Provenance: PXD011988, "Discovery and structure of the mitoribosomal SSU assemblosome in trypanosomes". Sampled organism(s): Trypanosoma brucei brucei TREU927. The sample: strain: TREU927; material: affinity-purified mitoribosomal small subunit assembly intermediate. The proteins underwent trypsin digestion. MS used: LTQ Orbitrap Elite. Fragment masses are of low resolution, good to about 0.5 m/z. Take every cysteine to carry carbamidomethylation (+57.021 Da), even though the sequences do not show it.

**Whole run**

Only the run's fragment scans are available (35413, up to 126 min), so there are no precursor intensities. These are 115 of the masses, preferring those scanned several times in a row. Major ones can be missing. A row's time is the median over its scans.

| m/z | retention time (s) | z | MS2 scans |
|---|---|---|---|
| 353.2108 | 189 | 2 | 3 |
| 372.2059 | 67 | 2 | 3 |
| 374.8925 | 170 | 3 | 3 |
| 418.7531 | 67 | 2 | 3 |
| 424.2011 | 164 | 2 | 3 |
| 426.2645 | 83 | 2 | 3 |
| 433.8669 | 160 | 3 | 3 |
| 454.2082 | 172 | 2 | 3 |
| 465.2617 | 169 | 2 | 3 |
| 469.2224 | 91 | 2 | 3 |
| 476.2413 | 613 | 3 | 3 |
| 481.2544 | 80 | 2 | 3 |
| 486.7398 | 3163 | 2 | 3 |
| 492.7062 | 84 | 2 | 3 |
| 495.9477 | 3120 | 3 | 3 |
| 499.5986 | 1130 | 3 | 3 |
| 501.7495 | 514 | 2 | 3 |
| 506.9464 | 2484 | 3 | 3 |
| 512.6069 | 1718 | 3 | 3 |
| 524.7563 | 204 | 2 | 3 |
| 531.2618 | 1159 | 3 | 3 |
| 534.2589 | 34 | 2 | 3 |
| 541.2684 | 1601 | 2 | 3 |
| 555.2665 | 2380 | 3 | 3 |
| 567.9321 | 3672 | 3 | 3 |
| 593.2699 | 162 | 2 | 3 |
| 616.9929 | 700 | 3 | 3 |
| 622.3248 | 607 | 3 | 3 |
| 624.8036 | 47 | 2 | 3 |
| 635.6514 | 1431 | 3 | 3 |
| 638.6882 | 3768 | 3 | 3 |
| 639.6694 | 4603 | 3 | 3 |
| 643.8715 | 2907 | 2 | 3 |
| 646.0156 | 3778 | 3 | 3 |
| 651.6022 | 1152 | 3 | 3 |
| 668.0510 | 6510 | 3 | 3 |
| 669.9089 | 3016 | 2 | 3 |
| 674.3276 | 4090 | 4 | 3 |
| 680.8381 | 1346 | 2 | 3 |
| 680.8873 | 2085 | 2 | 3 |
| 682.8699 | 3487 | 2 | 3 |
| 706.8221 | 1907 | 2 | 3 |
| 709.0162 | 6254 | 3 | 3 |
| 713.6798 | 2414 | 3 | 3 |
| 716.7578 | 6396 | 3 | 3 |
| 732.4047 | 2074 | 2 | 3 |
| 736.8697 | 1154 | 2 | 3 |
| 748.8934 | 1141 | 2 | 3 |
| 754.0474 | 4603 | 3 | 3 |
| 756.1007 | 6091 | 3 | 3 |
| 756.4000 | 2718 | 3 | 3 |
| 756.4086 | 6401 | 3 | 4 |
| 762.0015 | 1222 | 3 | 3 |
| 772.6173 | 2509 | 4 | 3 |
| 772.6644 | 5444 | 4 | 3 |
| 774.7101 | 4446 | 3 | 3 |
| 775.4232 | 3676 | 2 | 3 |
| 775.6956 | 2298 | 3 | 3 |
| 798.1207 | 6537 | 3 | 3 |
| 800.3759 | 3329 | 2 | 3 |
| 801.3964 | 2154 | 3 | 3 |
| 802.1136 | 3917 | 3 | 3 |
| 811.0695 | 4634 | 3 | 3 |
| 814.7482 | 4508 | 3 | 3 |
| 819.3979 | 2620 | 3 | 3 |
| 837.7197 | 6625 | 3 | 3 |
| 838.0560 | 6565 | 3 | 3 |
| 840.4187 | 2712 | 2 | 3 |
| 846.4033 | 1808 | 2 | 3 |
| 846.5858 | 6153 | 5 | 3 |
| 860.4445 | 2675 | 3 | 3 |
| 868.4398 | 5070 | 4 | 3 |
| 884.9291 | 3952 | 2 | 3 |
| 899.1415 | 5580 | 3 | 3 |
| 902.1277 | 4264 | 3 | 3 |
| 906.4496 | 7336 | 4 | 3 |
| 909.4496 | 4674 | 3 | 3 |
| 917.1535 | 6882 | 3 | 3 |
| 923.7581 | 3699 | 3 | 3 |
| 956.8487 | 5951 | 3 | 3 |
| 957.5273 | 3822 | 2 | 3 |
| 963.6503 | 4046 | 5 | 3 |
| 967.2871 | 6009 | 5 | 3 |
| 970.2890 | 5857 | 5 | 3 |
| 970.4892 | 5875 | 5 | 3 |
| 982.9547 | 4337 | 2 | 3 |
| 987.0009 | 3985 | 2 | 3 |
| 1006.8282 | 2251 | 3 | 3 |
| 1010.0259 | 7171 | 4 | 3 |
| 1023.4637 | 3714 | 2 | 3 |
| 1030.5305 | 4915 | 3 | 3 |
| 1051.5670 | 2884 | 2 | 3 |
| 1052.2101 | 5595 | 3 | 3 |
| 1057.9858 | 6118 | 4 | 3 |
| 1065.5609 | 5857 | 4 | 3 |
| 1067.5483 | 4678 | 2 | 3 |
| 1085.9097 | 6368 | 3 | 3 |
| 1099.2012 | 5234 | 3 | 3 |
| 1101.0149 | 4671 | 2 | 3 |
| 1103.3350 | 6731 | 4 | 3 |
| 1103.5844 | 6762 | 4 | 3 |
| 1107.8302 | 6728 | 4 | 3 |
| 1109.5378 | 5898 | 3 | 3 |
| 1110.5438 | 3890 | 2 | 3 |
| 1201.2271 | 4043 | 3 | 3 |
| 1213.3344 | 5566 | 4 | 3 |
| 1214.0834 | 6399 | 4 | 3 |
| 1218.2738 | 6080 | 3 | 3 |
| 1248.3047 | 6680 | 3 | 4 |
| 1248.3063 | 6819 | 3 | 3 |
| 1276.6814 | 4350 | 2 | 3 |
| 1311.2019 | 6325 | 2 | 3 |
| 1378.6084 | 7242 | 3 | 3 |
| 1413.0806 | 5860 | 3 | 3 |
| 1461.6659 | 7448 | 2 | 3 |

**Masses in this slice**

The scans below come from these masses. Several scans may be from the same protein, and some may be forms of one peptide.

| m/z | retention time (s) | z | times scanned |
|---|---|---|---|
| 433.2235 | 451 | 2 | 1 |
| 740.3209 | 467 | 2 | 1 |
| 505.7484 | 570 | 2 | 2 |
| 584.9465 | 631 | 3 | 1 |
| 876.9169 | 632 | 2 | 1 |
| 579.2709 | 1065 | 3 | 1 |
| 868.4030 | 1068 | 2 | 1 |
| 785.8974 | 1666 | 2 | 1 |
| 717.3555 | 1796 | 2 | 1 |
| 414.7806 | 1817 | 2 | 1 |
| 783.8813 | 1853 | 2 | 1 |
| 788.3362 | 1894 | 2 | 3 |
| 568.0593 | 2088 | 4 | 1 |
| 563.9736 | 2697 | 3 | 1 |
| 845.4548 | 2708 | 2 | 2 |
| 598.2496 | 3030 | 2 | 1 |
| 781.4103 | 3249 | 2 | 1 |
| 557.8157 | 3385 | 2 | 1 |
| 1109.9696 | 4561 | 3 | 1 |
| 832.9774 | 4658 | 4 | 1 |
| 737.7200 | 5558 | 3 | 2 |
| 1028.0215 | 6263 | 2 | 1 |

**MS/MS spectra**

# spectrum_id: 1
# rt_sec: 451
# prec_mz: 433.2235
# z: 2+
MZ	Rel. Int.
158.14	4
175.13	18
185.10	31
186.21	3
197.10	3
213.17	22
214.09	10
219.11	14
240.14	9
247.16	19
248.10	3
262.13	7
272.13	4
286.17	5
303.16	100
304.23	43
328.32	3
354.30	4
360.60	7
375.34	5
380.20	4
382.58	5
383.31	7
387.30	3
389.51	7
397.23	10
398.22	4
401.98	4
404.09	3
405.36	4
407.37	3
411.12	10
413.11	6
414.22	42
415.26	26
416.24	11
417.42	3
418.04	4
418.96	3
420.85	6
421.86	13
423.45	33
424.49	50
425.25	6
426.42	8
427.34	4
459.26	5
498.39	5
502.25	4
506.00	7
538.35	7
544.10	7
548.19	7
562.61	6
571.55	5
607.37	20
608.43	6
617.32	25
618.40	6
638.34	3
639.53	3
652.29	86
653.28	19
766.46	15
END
Peak labels: 262.13 [y(2) +DK]; 375.34 [y(3) +L]; 538.35 [y(4) +Y]; 652.29 [y(5) +N]; 766.46 [y(6) +N]; 328.32 [b(3) +VNN]; 197.10 [b(2)-NH3]; 424.49 [precursor-H2O 2+]; 653.28 [y(5) isotope]
Peptide: VNNYLDK (confidence 0.70)
Source protein: Methyltransferase type 11 domain-containing protein (Tb08.5H5.90, Q57UL4), if the peptide is right

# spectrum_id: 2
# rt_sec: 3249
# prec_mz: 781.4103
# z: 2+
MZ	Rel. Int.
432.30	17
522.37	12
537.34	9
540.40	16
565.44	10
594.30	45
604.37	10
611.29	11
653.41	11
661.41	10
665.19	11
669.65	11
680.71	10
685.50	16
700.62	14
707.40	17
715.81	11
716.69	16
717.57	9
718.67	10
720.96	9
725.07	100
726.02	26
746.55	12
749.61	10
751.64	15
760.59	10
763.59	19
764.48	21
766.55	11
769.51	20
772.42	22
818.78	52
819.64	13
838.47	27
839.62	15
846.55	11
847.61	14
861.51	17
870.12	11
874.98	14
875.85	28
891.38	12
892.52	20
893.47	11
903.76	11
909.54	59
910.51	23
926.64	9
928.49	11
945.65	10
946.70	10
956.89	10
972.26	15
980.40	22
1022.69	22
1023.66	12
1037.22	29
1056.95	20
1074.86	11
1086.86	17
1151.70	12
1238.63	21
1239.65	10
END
Peak labels: 838.47 [y(7)]; 909.54 [y(8) +A]; 1022.69 [y(9) +I]; 1151.70 [y(10) +E]; 1238.63 [y(11) +S]; 725.07 [y(13) 2+ +PL]; 540.40 [b(5)]; 653.41 [b(6) +I]; 926.64 [b(9) +ASD]; 892.52 [y(8)-NH3]; 522.37 [b(5)-H2O]; 772.42 [precursor-H2O 2+]; 839.62 [y(7) isotope]; 893.47 [y(8)-NH3 isotope]; 910.51 [y(8) isotope]; 1023.66 [y(9) isotope]; 1239.65 [y(11) isotope]
Peptide: IPLSEIASDDNFLK (confidence 0.99)
Source protein: Manganese/iron superoxide dismutase C-terminal domain-containing protein (Tb04.26G5.610, Q585I1)

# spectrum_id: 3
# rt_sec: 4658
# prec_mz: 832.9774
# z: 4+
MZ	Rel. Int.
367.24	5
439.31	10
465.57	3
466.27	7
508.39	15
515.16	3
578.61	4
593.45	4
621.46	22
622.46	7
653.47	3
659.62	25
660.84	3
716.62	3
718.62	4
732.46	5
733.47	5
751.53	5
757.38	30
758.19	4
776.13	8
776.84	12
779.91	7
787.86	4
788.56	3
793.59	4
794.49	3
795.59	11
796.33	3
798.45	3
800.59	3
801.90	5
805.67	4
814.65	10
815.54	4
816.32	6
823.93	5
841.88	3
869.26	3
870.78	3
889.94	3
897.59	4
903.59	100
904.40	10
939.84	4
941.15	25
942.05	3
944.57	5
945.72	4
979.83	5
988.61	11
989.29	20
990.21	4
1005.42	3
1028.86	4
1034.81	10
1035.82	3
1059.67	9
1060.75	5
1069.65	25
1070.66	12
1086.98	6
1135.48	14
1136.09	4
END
Peak labels: 798.45 [y(8)]; 988.61 [y(20) 2+]; 659.62 [y(20) 3+]; 1135.48 [y(23) 2+ +PPV]; 757.38 [y(23) 3+]; 903.59 [y(27) 3+]; 941.15 [y(28) 3+ +L]; 1034.81 [y(31) 3+ +PAL]; 508.39 [b(5)]; 621.46 [b(6) +L]; 718.62 [b(7) +P]; 944.57 [b(9) +LL]; 1059.67 [b(10) +D]; 795.59 [y(24) 3+ or b(16)-H2O 2+]; 622.46 [b(6) isotope]; 1060.75 [b(10) isotope]
Peptide: LLPALLPLLDPPVPTGASVCAAHLIVATGHVSK via the M+1 peak (confidence 0.90)
Source protein: Manganese/iron superoxide dismutase C-terminal domain-containing protein (Tb04.26G5.610, Q585I1)

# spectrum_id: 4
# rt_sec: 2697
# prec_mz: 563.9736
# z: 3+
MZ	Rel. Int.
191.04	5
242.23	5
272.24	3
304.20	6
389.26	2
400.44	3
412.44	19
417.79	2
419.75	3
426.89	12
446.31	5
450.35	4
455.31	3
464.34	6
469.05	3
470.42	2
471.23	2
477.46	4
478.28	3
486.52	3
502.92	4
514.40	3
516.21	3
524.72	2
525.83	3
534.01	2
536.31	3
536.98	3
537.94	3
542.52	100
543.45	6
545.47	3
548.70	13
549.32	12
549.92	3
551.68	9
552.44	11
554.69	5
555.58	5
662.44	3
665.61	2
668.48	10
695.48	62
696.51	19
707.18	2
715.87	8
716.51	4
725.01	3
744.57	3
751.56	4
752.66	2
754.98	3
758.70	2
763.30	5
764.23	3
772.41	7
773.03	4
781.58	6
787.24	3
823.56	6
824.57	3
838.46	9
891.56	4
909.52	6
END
Relative to scan 2, this peptide measures about 128.09 Da heavier. Shared peaks include that scan's y(7), y(8) and y(13) 2+. Shifted by that mass: scan 2's b(5) to 668.48 (b(6) here).
Peak labels: 838.46 [y(7)]; 419.75 [y(7) 2+]; 909.52 [y(8) +A]; 455.31 [y(8) 2+]; 725.01 [y(13) 2+]; 668.48 [b(6)]; 426.89 [b(8) 2+ +IA]
Peptide: KIPLSEIASDDNFLK (confidence 0.99)
Source protein: Manganese/iron superoxide dismutase C-terminal domain-containing protein (Tb04.26G5.610, Q585I1)

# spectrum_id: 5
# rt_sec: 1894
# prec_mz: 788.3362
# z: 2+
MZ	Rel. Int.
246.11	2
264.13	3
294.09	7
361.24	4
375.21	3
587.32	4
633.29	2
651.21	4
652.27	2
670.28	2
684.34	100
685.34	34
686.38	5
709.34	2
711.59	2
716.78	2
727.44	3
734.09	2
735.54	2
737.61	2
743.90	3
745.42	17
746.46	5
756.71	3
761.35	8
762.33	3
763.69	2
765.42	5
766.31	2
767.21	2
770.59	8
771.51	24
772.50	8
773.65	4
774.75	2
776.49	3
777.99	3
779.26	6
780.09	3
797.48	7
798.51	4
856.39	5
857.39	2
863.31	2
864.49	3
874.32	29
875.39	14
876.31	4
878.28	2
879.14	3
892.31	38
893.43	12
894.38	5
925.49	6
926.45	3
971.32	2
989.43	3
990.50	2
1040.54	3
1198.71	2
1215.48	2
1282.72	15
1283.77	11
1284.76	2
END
Peak labels: 361.24 [y(2) +WR]; 587.32 [y(4) +PE]; 684.34 [y(5) +P]; 797.48 [y(6) +L]; 925.49 [y(8) +GA]; 1040.54 [y(9) +D]; 651.21 [b(6)]; 779.26 [b(8) +GA]; 892.31 [b(9) +L]; 989.43 [b(10) +P]; 1215.48 [b(12) +PE]; 761.35 [b(8)-H2O]; 874.32 [b(9)-H2O]; 652.27 [b(6) isotope]; 685.34 [y(5) isotope]; 762.33 [b(8)-H2O isotope]; 780.09 [b(8) isotope]; 798.51 [y(6) isotope]; 875.39 [b(9)-H2O isotope]; 893.43 [b(9) isotope]; 926.45 [y(8) isotope]; 990.50 [b(10) isotope]
Peptide: CGCGTDGALPPEWR (confidence 0.99)
Source protein: Manganese/iron superoxide dismutase C-terminal domain-containing protein (Tb04.26G5.610, Q585I1)

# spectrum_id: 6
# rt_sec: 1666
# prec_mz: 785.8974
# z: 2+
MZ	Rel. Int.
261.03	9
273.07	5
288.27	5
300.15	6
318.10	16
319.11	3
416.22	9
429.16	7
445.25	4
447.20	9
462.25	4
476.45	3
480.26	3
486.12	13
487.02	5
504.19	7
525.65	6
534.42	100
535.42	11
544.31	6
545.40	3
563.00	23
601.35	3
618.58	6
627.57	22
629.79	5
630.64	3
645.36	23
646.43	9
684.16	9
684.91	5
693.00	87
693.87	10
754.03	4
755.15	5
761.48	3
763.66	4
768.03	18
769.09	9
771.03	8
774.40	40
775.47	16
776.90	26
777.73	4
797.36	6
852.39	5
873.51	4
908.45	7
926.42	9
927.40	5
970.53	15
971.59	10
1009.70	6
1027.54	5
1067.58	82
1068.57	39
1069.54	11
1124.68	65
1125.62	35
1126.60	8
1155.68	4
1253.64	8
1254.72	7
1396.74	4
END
Peak labels: 288.27 [y(2) +LR]; 416.22 [y(3) +Q]; 544.31 [y(4) +Q]; 645.36 [y(5) +T]; 774.40 [y(6) +E]; 873.51 [y(7) +V]; 970.53 [y(8) +P]; 1067.58 [y(9) +P]; 534.42 [y(9) 2+]; 1124.68 [y(10) +G]; 563.00 [y(10) 2+]; 1253.64 [y(11) +E]; 627.57 [y(11) 2+]; 693.00 [y(12) 2+ +M]; 318.10 [b(3) +SVM]; 447.20 [b(4) +E]; 504.19 [b(5) +G]; 601.35 [b(6) +P]; 797.36 [b(8) +PV]; 926.42 [b(9) +E]; 1027.54 [b(10) +T]; 1396.74 [b(13) +QQL]; 300.15 [b(3)-H2O]; 429.16 [b(4)-H2O]; 486.12 [b(5)-H2O]; 908.45 [b(9)-H2O]; 776.90 [precursor-H2O 2+]; 487.02 [b(5)-H2O isotope]; 646.43 [y(5) isotope]; 775.47 [y(6) isotope]; 927.40 [b(9) isotope]; 971.59 [y(8) isotope]; 1068.57 [y(9) isotope]; 1125.62 [y(10) isotope]; 1254.72 [y(11) isotope]
Peptide: SVMEGPPVETQQLR (confidence 0.99)
Source protein: Methyltransferase type 11 domain-containing protein (Tb08.5H5.90, Q57UL4)

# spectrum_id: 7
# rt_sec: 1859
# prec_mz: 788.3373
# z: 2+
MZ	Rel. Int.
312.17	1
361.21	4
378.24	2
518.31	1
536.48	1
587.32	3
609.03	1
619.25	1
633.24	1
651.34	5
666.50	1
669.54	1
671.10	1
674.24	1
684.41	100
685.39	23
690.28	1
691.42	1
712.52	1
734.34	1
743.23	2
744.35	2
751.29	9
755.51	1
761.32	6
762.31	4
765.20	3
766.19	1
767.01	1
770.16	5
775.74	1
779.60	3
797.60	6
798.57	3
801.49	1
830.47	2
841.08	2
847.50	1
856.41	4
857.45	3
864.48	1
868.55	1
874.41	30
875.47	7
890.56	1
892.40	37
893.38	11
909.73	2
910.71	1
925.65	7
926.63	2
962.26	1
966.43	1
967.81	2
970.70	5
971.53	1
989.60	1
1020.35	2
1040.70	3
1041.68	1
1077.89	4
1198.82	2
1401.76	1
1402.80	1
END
Same precursor as scan 5. Recurring here: that scan's b(6), b(9), y(4), y(5), y(6), y(8) and y(9).
Peak labels: 587.32 [y(4)]; 684.41 [y(5) +P]; 797.60 [y(6) +L]; 925.65 [y(8) +GA]; 1040.70 [y(9) +D]; 651.34 [b(6)]; 892.40 [b(9) +GAL]; 761.32 [b(8)-H2O]; 874.41 [b(9)-H2O]; 751.29 [a(8)]; 685.39 [y(5) isotope]; 762.31 [b(8)-H2O isotope]; 798.57 [y(6) isotope]; 875.47 [b(9)-H2O isotope]; 893.38 [b(9) isotope]; 926.63 [y(8) isotope]; 1041.68 [y(9) isotope]
Peptide: CGCGTDGALPPEWR (confidence 0.99)
Source protein: Manganese/iron superoxide dismutase C-terminal domain-containing protein (Tb04.26G5.610, Q585I1)

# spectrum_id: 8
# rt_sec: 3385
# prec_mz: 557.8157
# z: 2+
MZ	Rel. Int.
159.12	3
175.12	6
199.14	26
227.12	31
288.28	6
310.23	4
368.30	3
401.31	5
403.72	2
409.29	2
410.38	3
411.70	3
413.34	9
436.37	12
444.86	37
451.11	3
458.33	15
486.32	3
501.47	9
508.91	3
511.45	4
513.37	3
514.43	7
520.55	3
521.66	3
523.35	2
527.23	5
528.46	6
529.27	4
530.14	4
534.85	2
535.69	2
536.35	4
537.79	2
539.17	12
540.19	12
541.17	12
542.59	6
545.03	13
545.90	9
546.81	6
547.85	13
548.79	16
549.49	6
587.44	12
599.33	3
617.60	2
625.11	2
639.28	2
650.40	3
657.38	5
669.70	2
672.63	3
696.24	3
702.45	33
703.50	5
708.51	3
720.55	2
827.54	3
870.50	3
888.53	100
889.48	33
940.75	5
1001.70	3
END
Peak labels: 175.12 [y(1) +R]; 288.28 [y(2) +L]; 401.31 [y(3) +L]; 458.33 [y(4) +G]; 587.44 [y(5) +E]; 702.45 [y(6) +D]; 888.53 [y(7) +W]; 444.86 [y(7) 2+]; 1001.70 [y(8) +L]; 501.47 [y(8) 2+]; 227.12 [b(2) +LL]; 413.34 [b(3) +W]; 528.46 [b(4) +D]; 657.38 [b(5) +E]; 827.54 [b(7) +GL]; 870.50 [y(7)-H2O]; 199.14 [a(2)]; 548.79 [precursor-H2O 2+]; 159.12 [Imm-W]; 703.50 [y(6) isotope]; 889.48 [y(7) isotope]
Peptide: LLWDEGLLR (confidence 0.99)
Source protein: Methyltransferase type 11 domain-containing protein (Tb08.5H5.90, Q57UL4)

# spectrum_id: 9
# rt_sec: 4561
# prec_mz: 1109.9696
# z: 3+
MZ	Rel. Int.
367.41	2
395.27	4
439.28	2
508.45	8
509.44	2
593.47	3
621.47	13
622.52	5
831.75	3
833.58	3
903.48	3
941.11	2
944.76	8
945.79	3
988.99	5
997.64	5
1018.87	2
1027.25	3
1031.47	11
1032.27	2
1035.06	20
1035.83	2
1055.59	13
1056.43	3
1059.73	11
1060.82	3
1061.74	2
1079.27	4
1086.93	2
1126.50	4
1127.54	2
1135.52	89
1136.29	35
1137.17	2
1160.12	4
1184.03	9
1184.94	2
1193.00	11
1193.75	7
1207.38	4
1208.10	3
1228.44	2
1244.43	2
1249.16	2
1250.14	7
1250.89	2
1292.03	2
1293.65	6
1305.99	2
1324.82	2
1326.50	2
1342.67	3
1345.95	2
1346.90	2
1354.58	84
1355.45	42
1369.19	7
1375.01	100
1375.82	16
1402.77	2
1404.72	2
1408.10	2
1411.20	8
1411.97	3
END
Peak labels: 1086.93 [y(22) 2+]; 1135.52 [y(23) 2+ +P]; 1193.00 [y(24) 2+ +D]; 1305.99 [y(26) 2+ +LL]; 1354.58 [y(27) 2+ +P]; 1035.06 [y(31) 3+]; 395.27 [b(4)]; 508.45 [b(5) +L]; 621.47 [b(6) +L]; 944.76 [b(9) +PLL]; 1059.73 [b(10) +D]; 1055.59 [b(32)-H2O 3+]; 1184.03 [y(24)-H2O 2+ or y(24)-NH3 2+]; 622.52 [b(6) isotope]; 945.79 [b(9) isotope]; 1060.82 [b(10) isotope]
Peptide: LLPALLPLLDPPVPTGASVCAAHLIVATGHVSK (confidence 0.90)
Source protein: Manganese/iron superoxide dismutase C-terminal domain-containing protein (Tb04.26G5.610, Q585I1)

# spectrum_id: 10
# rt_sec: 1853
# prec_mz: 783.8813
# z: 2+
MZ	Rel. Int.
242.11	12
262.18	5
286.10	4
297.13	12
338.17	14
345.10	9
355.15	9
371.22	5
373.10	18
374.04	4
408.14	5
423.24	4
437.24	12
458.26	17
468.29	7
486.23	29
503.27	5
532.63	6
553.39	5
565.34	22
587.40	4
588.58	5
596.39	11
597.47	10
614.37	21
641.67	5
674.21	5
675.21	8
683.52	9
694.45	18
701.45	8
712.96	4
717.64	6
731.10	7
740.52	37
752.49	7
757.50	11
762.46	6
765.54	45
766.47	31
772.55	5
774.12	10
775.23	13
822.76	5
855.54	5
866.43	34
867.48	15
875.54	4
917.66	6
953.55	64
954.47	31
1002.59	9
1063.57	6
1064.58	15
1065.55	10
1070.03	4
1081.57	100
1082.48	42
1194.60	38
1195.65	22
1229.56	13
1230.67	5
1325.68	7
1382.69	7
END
Peak labels: 338.17 [y(2) +YR]; 437.24 [y(3) +V]; 565.34 [y(4) +Q]; 694.45 [y(5) +E]; 765.54 [y(6) +A]; 866.43 [y(7) +T]; 953.55 [y(8) +S]; 1081.57 [y(9) +Q]; 1194.60 [y(10) +I]; 1325.68 [y(11) +M]; 1382.69 [y(12) +G]; 740.52 [y(13) 2+ +P]; 242.11 [b(3) +SPG]; 373.10 [b(4) +M]; 486.23 [b(5) +I]; 614.37 [b(6) +Q]; 701.45 [b(7) +S]; 1002.59 [b(10) +TAE]; 1229.56 [b(12) +QV]; 1063.57 [y(9)-H2O]; 1064.58 [y(9)-NH3]; 355.15 [b(4)-H2O]; 596.39 [b(6)-H2O]; 855.54 [b(9)-H2O]; 345.10 [a(4)]; 458.26 [a(5)]; 374.04 [b(4) isotope]; 867.48 [y(7) isotope]; 954.47 [y(8) isotope]; 1065.55 [y(9)-NH3 isotope]; 1082.48 [y(9) isotope]; 1195.65 [y(10) isotope]; 1230.67 [b(12) isotope]
Peptide: SPGMIQSTAEQVYR (confidence 0.99)
Source protein: Methyltransferase type 11 domain-containing protein (Tb08.5H5.90, Q57UL4)

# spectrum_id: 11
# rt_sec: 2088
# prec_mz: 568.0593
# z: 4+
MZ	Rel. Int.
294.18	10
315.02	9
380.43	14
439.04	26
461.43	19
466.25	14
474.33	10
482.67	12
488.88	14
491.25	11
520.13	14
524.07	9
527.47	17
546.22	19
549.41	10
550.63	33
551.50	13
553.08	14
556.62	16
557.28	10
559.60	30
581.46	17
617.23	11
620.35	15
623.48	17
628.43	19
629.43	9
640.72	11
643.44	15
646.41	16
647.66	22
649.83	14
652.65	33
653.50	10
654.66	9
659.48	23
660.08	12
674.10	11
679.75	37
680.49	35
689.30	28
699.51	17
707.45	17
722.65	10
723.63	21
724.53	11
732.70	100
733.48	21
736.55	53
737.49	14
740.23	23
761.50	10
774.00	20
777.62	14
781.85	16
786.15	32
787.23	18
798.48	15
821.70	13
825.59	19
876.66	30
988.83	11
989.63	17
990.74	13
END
Peak labels: 527.47 [y(5)]; 628.43 [y(6) +T]; 699.51 [y(7) +A]; 798.48 [y(8) +V]; 581.46 [y(11) 2+ +HLI]; 652.65 [y(13) 2+ +AA]; 732.70 [y(14) 2+ +C]; 781.85 [y(15) 2+ +V]; 825.59 [y(16) 2+ +S]; 550.63 [y(16) 3+]; 988.83 [y(20) 2+]; 294.18 [b(3) +PPV]; 549.41 [b(6) +PTG]; 620.35 [b(7) +A]; 707.45 [b(8) +S]; 623.48 [b(13) 2+]; 736.55 [b(15) 2+ +LI]; 786.15 [b(16) 2+ +V]; 821.70 [b(17) 2+ +A]; 679.75 [b(14) 2+ or b(21) 3+]; 629.43 [y(6) isotope]
Peptide: PPVPTGASVCAAHLIVATGHVSK (confidence 0.99)
Source protein: Manganese/iron superoxide dismutase C-terminal domain-containing protein (Tb04.26G5.610, Q585I1)

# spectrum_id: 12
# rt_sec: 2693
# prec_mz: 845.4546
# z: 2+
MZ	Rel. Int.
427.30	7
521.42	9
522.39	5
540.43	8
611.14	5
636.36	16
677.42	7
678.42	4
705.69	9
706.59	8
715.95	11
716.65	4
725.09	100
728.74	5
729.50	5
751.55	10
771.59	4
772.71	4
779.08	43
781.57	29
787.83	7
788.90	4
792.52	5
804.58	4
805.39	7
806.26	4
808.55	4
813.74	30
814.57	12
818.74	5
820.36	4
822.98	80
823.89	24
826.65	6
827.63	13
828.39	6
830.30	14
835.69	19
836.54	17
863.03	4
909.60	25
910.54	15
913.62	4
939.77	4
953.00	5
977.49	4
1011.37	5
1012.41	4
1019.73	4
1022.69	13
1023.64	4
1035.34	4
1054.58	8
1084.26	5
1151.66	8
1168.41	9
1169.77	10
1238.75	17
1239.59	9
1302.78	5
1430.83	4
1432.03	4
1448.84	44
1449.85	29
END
Against scan 2, the neutral mass is about 128.09 Da heavier. The peaks in common include scan 2's y(8), y(9), y(10), y(11) and y(13) 2+. Moved by the same mass: scan 2's b(9) to 1054.58 (b(10) here).
Peak labels: 521.42 [y(4)]; 636.36 [y(5) +D]; 751.55 [y(6) +D]; 909.60 [y(8) +AS]; 1022.69 [y(9) +I]; 1151.66 [y(10) +E]; 1238.75 [y(11) +S]; 1448.84 [y(13) +PL]; 725.09 [y(13) 2+]; 939.77 [b(9)]; 1054.58 [b(10) +D]; 1169.77 [b(11) +D]; 835.69 [b(8)-NH3]; 715.95 [b(13) 2+ or y(13)-H2O 2+]; 781.57 [b(7) or y(14) 2+]; 910.54 [y(8) isotope]; 1023.64 [y(9) isotope]; 1239.59 [y(11) isotope]; 1449.85 [y(13) isotope]
Peptide: KIPLSEIASDDNFLK (confidence 0.99)
Source protein: Manganese/iron superoxide dismutase C-terminal domain-containing protein (Tb04.26G5.610, Q585I1)

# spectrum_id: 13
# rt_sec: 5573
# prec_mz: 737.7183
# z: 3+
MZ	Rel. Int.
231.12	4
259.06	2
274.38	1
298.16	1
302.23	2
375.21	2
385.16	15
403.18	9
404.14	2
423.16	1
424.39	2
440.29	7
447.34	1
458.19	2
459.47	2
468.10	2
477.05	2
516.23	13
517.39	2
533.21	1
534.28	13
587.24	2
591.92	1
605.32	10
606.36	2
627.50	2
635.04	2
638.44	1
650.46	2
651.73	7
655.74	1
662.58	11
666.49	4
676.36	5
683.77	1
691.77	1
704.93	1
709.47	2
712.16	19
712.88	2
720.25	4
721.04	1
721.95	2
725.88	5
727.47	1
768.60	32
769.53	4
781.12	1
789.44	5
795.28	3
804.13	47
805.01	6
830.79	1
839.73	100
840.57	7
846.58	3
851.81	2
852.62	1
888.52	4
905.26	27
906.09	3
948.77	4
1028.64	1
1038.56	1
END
Peak labels: 477.05 [y(8) 2+]; 662.58 [y(11) 2+ +EEL]; 712.16 [y(12) 2+ +V]; 768.60 [y(13) 2+ +L]; 804.13 [y(14) 2+ +A]; 839.73 [y(15) 2+ +A]; 905.26 [y(16) 2+ +M]; 948.77 [y(17) 2+ +S]; 259.06 [b(2) +(-17.03)-QF]; 403.18 [b(4) +GS]; 534.28 [b(5) +M]; 605.32 [b(6) +A]; 676.36 [b(7) +A]; 789.44 [b(8) +L]; 888.52 [b(9) +V]; 385.16 [b(4)-H2O]; 516.23 [b(5)-H2O]; 587.24 [b(6)-H2O]; 231.12 [a(2)]; 375.21 [a(4)]; 404.14 [b(4) isotope]; 517.39 [b(5)-H2O isotope]; 606.36 [b(6) isotope]
Peptide: (-17.03)-QFGSMAALVEELVIHASNRR (confidence 0.99)
Source protein: Manganese/iron superoxide dismutase C-terminal domain-containing protein (Tb04.26G5.610, Q585I1)

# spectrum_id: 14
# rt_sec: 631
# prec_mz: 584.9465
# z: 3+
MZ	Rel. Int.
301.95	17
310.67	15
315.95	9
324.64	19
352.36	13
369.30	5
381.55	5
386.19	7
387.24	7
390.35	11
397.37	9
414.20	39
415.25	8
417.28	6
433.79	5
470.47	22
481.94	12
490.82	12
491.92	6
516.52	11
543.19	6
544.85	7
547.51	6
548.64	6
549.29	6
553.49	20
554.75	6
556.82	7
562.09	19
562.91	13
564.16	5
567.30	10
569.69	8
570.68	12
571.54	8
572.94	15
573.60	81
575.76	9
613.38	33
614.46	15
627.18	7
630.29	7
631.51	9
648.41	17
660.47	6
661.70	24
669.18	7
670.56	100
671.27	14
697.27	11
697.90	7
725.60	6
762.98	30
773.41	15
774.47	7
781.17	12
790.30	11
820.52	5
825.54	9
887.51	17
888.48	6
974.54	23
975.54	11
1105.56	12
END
Peak labels: 417.28 [y(3) +LER]; 613.38 [y(5) +PV]; 773.41 [y(6) +C]; 887.51 [y(7) +N]; 974.54 [y(8) +S]; 1105.56 [y(9) +M]; 553.49 [y(9) 2+]; 670.56 [y(11) 2+ +PH]; 414.20 [b(3) +QRE]; 648.41 [b(5) +PH]; 324.64 [b(5) 2+]; 390.35 [b(6) 2+ +M]; 433.79 [b(7) 2+ +S]; 490.82 [b(8) 2+ +N]; 570.68 [b(9) 2+ +C]; 725.60 [b(12) 2+ +PVL]; 790.30 [b(13) 2+ +E]; 630.29 [b(5)-H2O]; 481.94 [b(8)-H2O 2+]; 386.19 [a(3)]; 415.25 [b(3) isotope]; 614.46 [y(5) isotope]; 774.47 [y(6) isotope]; 888.48 [y(7) isotope]; 975.54 [y(8) isotope]
Peptide: QREPHMSNCPVLER (confidence 0.99)
Source protein: Manganese/iron superoxide dismutase C-terminal domain-containing protein (Tb04.26G5.610, Q585I1)

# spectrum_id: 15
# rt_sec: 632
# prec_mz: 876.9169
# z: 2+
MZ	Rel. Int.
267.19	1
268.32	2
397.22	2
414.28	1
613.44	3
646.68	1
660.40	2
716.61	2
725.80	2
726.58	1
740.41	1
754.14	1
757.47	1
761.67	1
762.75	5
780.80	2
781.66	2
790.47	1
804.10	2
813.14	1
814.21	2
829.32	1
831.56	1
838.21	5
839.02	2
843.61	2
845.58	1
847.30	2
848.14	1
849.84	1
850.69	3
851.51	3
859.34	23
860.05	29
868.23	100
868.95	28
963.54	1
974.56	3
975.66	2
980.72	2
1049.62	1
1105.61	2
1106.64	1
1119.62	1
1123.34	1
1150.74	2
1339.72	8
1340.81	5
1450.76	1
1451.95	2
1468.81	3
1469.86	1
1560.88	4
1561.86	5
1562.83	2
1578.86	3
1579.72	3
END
Same neutral mass as scan 14, at another charge and at about the same time. The peaks in common include scan 14's y(5), y(8) and y(9).
Peak labels: 613.44 [y(5)]; 974.56 [y(8) +SNC]; 1105.61 [y(9) +M]; 1339.72 [y(11) +PH]; 1468.81 [y(12) +E]; 980.72 [b(8)]; 1578.86 [b(13)]; 804.10 [y(13)-H2O 2+]; 1560.88 [b(13)-H2O]; 1561.86 [b(13)-NH3]; 868.23 [precursor-H2O 2+]; 975.66 [y(8) isotope]; 1106.64 [y(9) isotope]; 1340.81 [y(11) isotope]; 1469.86 [y(12) isotope]; 1562.83 [b(13)-NH3 isotope]; 1579.72 [b(13) isotope]
Peptide: QREPHMSNCPVLER (confidence 0.99)
Source protein: Manganese/iron superoxide dismutase C-terminal domain-containing protein (Tb04.26G5.610, Q585I1)

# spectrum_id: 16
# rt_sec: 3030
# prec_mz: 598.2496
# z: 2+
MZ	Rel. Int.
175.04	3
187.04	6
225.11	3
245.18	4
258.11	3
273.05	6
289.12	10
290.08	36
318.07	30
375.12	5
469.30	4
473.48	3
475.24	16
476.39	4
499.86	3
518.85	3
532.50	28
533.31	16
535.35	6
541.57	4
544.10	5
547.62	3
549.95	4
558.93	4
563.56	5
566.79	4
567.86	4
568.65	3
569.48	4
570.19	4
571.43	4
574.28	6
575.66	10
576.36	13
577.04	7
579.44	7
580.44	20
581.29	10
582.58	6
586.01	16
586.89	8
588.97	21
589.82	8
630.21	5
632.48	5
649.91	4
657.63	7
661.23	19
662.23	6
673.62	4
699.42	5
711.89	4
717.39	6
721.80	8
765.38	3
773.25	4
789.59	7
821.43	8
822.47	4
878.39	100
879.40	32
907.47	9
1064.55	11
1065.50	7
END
Peak labels: 175.04 [y(1) +R]; 289.12 [y(2) +N]; 475.24 [y(3) +W]; 661.23 [y(4) +W]; 821.43 [y(5) +C]; 878.39 [y(6) +G]; 1064.55 [y(7) +W]; 318.07 [b(2) +MW]; 375.12 [b(3) +G]; 535.35 [b(4) +C]; 907.47 [b(6) +WW]; 290.08 [a(2)]; 476.39 [y(3) isotope]; 662.23 [y(4) isotope]; 822.47 [y(5) isotope]; 879.40 [y(6) isotope]; 1065.50 [y(7) isotope]
Peptide: MWGCWWNR (confidence 0.99)
Source protein: Methyltransferase type 11 domain-containing protein (Tb08.5H5.90, Q57UL4)

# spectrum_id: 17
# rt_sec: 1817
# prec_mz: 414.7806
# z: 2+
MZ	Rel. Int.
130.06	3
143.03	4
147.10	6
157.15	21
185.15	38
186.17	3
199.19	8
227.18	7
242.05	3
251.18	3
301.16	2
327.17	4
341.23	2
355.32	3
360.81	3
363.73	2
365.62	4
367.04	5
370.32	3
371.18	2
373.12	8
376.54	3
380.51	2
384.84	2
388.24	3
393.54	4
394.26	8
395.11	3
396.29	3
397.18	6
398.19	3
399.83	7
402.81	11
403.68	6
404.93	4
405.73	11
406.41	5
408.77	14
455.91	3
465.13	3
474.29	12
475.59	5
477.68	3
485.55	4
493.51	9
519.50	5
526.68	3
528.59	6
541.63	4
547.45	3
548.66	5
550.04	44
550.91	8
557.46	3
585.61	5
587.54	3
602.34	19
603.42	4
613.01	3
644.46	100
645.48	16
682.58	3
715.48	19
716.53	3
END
Peak labels: 147.10 [y(1) +K]; 373.12 [y(3) +II]; 474.29 [y(4) +T]; 644.46 [y(6) +GI]; 715.48 [y(7) +A]; 185.15 [b(2) +LA]; 130.06 [y(1)-NH3]; 157.15 [a(2)]; 405.73 [precursor-H2O 2+]; 645.48 [y(6) isotope]; 716.53 [y(7) isotope]
Peptide: LAGITIIK (confidence 0.99)
Source protein: Methyltransferase type 11 domain-containing protein (Tb08.5H5.90, Q57UL4)

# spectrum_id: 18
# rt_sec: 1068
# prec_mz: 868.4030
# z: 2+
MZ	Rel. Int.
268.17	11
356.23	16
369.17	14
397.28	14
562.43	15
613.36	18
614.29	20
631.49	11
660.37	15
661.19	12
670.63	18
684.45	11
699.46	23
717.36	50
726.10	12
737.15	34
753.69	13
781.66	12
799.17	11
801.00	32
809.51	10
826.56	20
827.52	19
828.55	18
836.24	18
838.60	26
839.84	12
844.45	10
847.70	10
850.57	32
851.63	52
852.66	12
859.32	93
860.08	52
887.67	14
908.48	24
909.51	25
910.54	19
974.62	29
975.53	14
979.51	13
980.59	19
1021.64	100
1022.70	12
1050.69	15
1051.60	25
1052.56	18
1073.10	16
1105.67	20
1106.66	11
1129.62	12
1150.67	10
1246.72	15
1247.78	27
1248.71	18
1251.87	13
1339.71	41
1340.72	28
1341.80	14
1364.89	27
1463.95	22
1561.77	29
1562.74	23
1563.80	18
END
Relative to scan 14, the neutral mass is about 17.03 Da lighter. Shared peaks include scan 14's y(7), y(8), y(9) and y(11) 2+. Moved by the same mass, divided by the ion's charge: that scan's b(3) to 397.28, b(5) to 631.49, b(9) 2+ to 562.43, b(13) 2+ to 781.66.
Peak labels: 887.67 [y(7)]; 974.62 [y(8) +S]; 1105.67 [y(9) +M]; 1339.71 [y(11) +PH]; 670.63 [y(11) 2+]; 268.17 [b(2) +(-17.03)-QR]; 397.28 [b(3) +E]; 631.49 [b(5) +PH]; 562.43 [b(9) 2+]; 1561.77 [b(13)]; 781.66 [b(13) 2+]; 614.29 [b(5)-NH3]; 369.17 [a(3)]; 613.36 [y(5) or b(5)-H2O]; 859.32 [precursor-H2O 2+]; 975.53 [y(8) isotope]; 1106.66 [y(9) isotope]; 1340.72 [y(11) isotope]; 1562.74 [b(13) isotope]
Peptide: (-17.03)-QREPHMSNCPVLER (confidence 0.99)
Source protein: Manganese/iron superoxide dismutase C-terminal domain-containing protein (Tb04.26G5.610, Q585I1)

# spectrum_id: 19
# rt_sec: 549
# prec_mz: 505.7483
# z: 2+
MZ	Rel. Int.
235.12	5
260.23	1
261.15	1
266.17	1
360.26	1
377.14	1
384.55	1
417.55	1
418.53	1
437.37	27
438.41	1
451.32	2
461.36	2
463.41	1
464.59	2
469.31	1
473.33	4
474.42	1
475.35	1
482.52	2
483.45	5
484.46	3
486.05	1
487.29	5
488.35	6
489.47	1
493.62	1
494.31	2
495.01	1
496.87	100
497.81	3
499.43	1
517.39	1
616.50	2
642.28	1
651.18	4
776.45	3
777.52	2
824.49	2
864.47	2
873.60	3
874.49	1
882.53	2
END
Peak labels: 776.45 [y(6)]; 873.60 [y(7) +P]; 437.37 [y(7) 2+]; 235.12 [b(2) +HP]; 494.31 [b(4) +CV]; 496.87 [precursor-H2O 2+]; 777.52 [y(6) isotope]; 874.49 [y(7) isotope]
Peptide: HPCVPCLK (confidence 0.90)
Source protein: Manganese/iron superoxide dismutase C-terminal domain-containing protein (Tb04.26G5.610, Q585I1)

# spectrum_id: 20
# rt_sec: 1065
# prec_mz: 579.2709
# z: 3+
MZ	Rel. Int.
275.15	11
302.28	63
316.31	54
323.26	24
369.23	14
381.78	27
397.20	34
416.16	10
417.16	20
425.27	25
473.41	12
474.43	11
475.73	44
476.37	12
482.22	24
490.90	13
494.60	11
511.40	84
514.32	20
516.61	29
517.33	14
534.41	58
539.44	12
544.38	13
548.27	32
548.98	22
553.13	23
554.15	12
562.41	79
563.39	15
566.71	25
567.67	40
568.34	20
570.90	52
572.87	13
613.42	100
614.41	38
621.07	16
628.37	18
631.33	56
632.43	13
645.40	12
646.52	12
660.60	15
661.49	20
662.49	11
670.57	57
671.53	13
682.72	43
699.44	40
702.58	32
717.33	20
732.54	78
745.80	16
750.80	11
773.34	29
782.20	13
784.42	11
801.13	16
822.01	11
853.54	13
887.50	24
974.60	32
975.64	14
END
The same neutral mass as scan 18, in a different charge state and at about the same time. The peaks in common include scan 18's b(3), b(5), b(9) 2+, y(7), y(8) and y(11) 2+.
Peak labels: 613.42 [y(5)]; 773.34 [y(6) +C]; 887.50 [y(7) +N]; 974.60 [y(8) +S]; 670.57 [y(11) 2+ +PHM]; 397.20 [b(3) +(-17.03)-QRE]; 631.33 [b(5) +PH]; 316.31 [b(5) 2+]; 381.78 [b(6) 2+ +M]; 425.27 [b(7) 2+ +S]; 482.22 [b(8) 2+ +N]; 562.41 [b(9) 2+ +C]; 660.60 [b(11) 2+ +PV]; 473.41 [b(8)-H2O 2+]; 369.23 [a(3)]; 614.41 [y(5) isotope]; 632.43 [b(5) isotope]; 975.64 [y(8) isotope]
Peptide: (-17.03)-QREPHMSNCPVLER (confidence 0.99)
Source protein: Manganese/iron superoxide dismutase C-terminal domain-containing protein (Tb04.26G5.610, Q585I1)

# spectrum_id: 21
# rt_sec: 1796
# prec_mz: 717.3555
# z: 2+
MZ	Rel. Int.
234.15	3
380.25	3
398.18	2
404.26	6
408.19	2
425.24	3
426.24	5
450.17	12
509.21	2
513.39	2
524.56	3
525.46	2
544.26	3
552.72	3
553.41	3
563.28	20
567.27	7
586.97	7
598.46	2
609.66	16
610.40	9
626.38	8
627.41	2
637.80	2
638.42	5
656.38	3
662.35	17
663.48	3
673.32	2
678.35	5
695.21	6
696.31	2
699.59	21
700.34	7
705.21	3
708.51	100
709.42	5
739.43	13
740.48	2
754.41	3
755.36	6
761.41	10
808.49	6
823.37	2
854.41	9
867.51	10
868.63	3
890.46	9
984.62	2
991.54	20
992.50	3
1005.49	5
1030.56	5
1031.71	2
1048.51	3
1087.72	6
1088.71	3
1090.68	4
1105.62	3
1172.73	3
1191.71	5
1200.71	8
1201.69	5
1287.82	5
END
Peak labels: 450.17 [y(3) +CDR]; 563.28 [y(4) +L]; 662.35 [y(5) +V]; 761.41 [y(6) +V]; 890.46 [y(7) +E]; 991.54 [y(8) +T]; 1090.68 [y(9) +V]; 1191.71 [y(10) +T]; 544.26 [b(5)]; 673.32 [b(6) +E]; 984.62 [b(9) +VVL]; 425.24 [b(4)-H2O]; 426.24 [b(4)-NH3]; 656.38 [b(6)-NH3]; 754.41 [b(7)-H2O]; 755.36 [b(7)-NH3]; 854.41 [b(8)-NH3]; 708.51 [precursor-H2O 2+]; 663.48 [y(5) isotope]; 992.50 [y(8) isotope]
Peptide: QNTVTEVVLCDR (confidence 0.99)
Source protein: Methyltransferase type 11 domain-containing protein (Tb08.5H5.90, Q57UL4)

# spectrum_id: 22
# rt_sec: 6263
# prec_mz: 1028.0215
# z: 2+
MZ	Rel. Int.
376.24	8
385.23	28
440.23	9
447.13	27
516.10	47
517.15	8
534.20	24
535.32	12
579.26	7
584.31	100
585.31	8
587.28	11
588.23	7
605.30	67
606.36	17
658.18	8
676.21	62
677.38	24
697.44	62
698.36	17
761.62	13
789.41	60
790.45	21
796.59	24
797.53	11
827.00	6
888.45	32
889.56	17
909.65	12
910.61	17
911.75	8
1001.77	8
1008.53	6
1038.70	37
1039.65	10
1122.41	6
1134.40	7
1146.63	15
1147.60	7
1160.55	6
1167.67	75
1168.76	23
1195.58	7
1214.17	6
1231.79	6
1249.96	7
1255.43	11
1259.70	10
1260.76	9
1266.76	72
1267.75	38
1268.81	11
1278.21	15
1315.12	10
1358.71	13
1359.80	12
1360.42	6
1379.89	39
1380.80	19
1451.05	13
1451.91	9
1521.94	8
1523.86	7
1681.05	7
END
Against scan 13, this peptide measures about 156.10 Da lighter. Shared peaks include that scan's b(5), b(6), b(7), b(8) and b(9). Moved by the same mass, divided by the ion's charge: that scan's y(15) 2+ to 761.62 (y(14) 2+ here), y(16) 2+ to 827.00 (y(15) 2+ here).
Peak labels: 376.24 [y(3) +SNR]; 584.31 [y(5) +HA]; 697.44 [y(6) +I]; 796.59 [y(7) +V]; 909.65 [y(8) +L]; 1038.70 [y(9) +E]; 1167.67 [y(10) +E]; 1266.76 [y(11) +V]; 1379.89 [y(12) +L]; 1451.05 [y(13) +A]; 1521.94 [y(14) +A]; 761.62 [y(14) 2+]; 827.00 [y(15) 2+ +M]; 534.20 [b(5)]; 605.30 [b(6) +A]; 676.21 [b(7) +A]; 789.41 [b(8) +L]; 888.45 [b(9) +V]; 1146.63 [b(11) +EE]; 1259.70 [b(12) +L]; 1358.71 [b(13) +V]; 385.23 [b(4)-H2O]; 587.28 [b(6)-H2O]; 658.18 [b(7)-H2O]; 1231.79 [a(12)]; 585.31 [y(5) isotope]; 606.36 [b(6) isotope]; 677.38 [b(7) isotope]; 698.36 [y(6) isotope]; 790.45 [b(8) isotope]; 797.53 [y(7) isotope]; 889.56 [b(9) isotope]; 1039.65 [y(9) isotope]; 1147.60 [b(11) isotope]; 1168.76 [y(10) isotope]; 1260.76 [b(12) isotope]; 1267.75 [y(11) isotope]; 1359.80 [b(13) isotope]; 1380.80 [y(12) isotope]; 1451.91 [y(13) isotope]
Peptide: (-17.03)-QFGSMAALVEELVIHASNR (confidence 0.99)
Source protein: Manganese/iron superoxide dismutase C-terminal domain-containing protein (Tb04.26G5.610, Q585I1)

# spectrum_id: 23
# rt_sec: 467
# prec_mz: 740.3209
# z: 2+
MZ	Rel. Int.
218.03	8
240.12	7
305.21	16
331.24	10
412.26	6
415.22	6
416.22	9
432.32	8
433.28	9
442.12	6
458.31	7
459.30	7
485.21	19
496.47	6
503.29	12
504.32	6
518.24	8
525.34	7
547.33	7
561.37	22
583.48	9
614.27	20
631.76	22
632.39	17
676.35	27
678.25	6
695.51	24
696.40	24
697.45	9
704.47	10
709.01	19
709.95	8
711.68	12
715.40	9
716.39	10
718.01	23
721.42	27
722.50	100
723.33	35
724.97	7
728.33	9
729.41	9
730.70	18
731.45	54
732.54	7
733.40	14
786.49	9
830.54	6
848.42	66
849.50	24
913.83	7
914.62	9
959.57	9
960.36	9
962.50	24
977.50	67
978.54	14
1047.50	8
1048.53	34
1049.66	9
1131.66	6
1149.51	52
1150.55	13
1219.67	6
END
Peak labels: 305.21 [y(3) +GTK]; 433.28 [y(4) +Q]; 504.32 [y(5) +A]; 561.37 [y(6) +G]; 676.35 [y(7) +N(+0.98)]; 733.40 [y(8) +G]; 848.42 [y(9) +D]; 977.50 [y(10) +E]; 1048.53 [y(11) +A]; 1149.51 [y(12) +T]; 631.76 [y(13) 2+ +L]; 218.03 [b(2) +GC]; 331.24 [b(3) +L]; 432.32 [b(4) +T]; 503.29 [b(5) +A]; 632.39 [b(6) +E]; 1047.50 [b(11)]; 416.22 [y(4)-NH3]; 715.40 [y(8)-H2O]; 716.39 [y(8)-NH3]; 830.54 [y(9)-H2O]; 1131.66 [y(12)-H2O]; 485.21 [b(5)-H2O]; 614.27 [b(6)-H2O]; 729.41 [b(7)-H2O]; 731.45 [precursor-H2O 2+]; 849.50 [y(9) isotope]; 978.54 [y(10) isotope]; 1049.66 [y(11) isotope]; 1150.55 [y(12) isotope]
Peptide: GCLTAEDGN(+0.98)GAQGTK (confidence 0.99)
Source protein: Methyltransferase type 11 domain-containing protein (Tb08.5H5.90, Q57UL4)

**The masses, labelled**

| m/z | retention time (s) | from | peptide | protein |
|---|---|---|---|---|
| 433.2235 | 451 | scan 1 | VNNYLDK (uncertain) | Tb08.5H5.90, if the peptide is right |
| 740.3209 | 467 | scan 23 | GCLTAEDGN(+0.98)GAQGTK | Tb08.5H5.90 |
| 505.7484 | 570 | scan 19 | HPCVPCLK | Tb04.26G5.610 |
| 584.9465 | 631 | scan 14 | QREPHMSNCPVLER | Tb04.26G5.610 |
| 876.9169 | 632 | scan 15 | QREPHMSNCPVLER | Tb04.26G5.610 |
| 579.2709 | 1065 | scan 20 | (-17.03)-QREPHMSNCPVLER | Tb04.26G5.610 |
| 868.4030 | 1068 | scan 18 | (-17.03)-QREPHMSNCPVLER | Tb04.26G5.610 |
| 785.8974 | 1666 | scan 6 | SVMEGPPVETQQLR | Tb08.5H5.90 |
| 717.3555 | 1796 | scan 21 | QNTVTEVVLCDR | Tb08.5H5.90 |
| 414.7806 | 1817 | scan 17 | LAGITIIK | Tb08.5H5.90 |
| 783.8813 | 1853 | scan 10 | SPGMIQSTAEQVYR | Tb08.5H5.90 |
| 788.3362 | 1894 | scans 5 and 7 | CGCGTDGALPPEWR | Tb04.26G5.610 |
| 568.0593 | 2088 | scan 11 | PPVPTGASVCAAHLIVATGHVSK | Tb04.26G5.610 |
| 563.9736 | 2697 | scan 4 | KIPLSEIASDDNFLK | Tb04.26G5.610 |
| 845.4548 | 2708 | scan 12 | KIPLSEIASDDNFLK | Tb04.26G5.610 |
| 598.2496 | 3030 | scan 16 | MWGCWWNR | Tb08.5H5.90 |
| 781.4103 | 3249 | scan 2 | IPLSEIASDDNFLK | Tb04.26G5.610 |
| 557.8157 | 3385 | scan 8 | LLWDEGLLR | Tb08.5H5.90 |
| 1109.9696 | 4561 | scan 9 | LLPALLPLLDPPVPTGASVCAAHLIVATGHVSK | Tb04.26G5.610 |
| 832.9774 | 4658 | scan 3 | LLPALLPLLDPPVPTGASVCAAHLIVATGHVSK via the M+1 peak | Tb04.26G5.610 |
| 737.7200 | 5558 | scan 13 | (-17.03)-QFGSMAALVEELVIHASNRR | Tb04.26G5.610 |
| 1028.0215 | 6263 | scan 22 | (-17.03)-QFGSMAALVEELVIHASNR | Tb04.26G5.610 |

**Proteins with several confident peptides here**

- Scans 2, 3, 4, 5, 7, 9, 11, 12, 13, 14, 15, 18, 19, 20 and 22: 9 peptides of Manganese/iron superoxide dismutase C-terminal domain-containing protein (Tb04.26G5.610, Q585I1). These scans cover residues 18-87, 106-119 and 125-144 of its 439 residues.
- Scans 6, 8, 10, 16, 17, 21 and 23: 7 peptides of Methyltransferase type 11 domain-containing protein (Tb08.5H5.90, Q57UL4). These scans cover residues 74-82, 125-150, 192-205, 219-233, 359-366 and 374-381 of its 414 residues. Scan 1 may belong here too.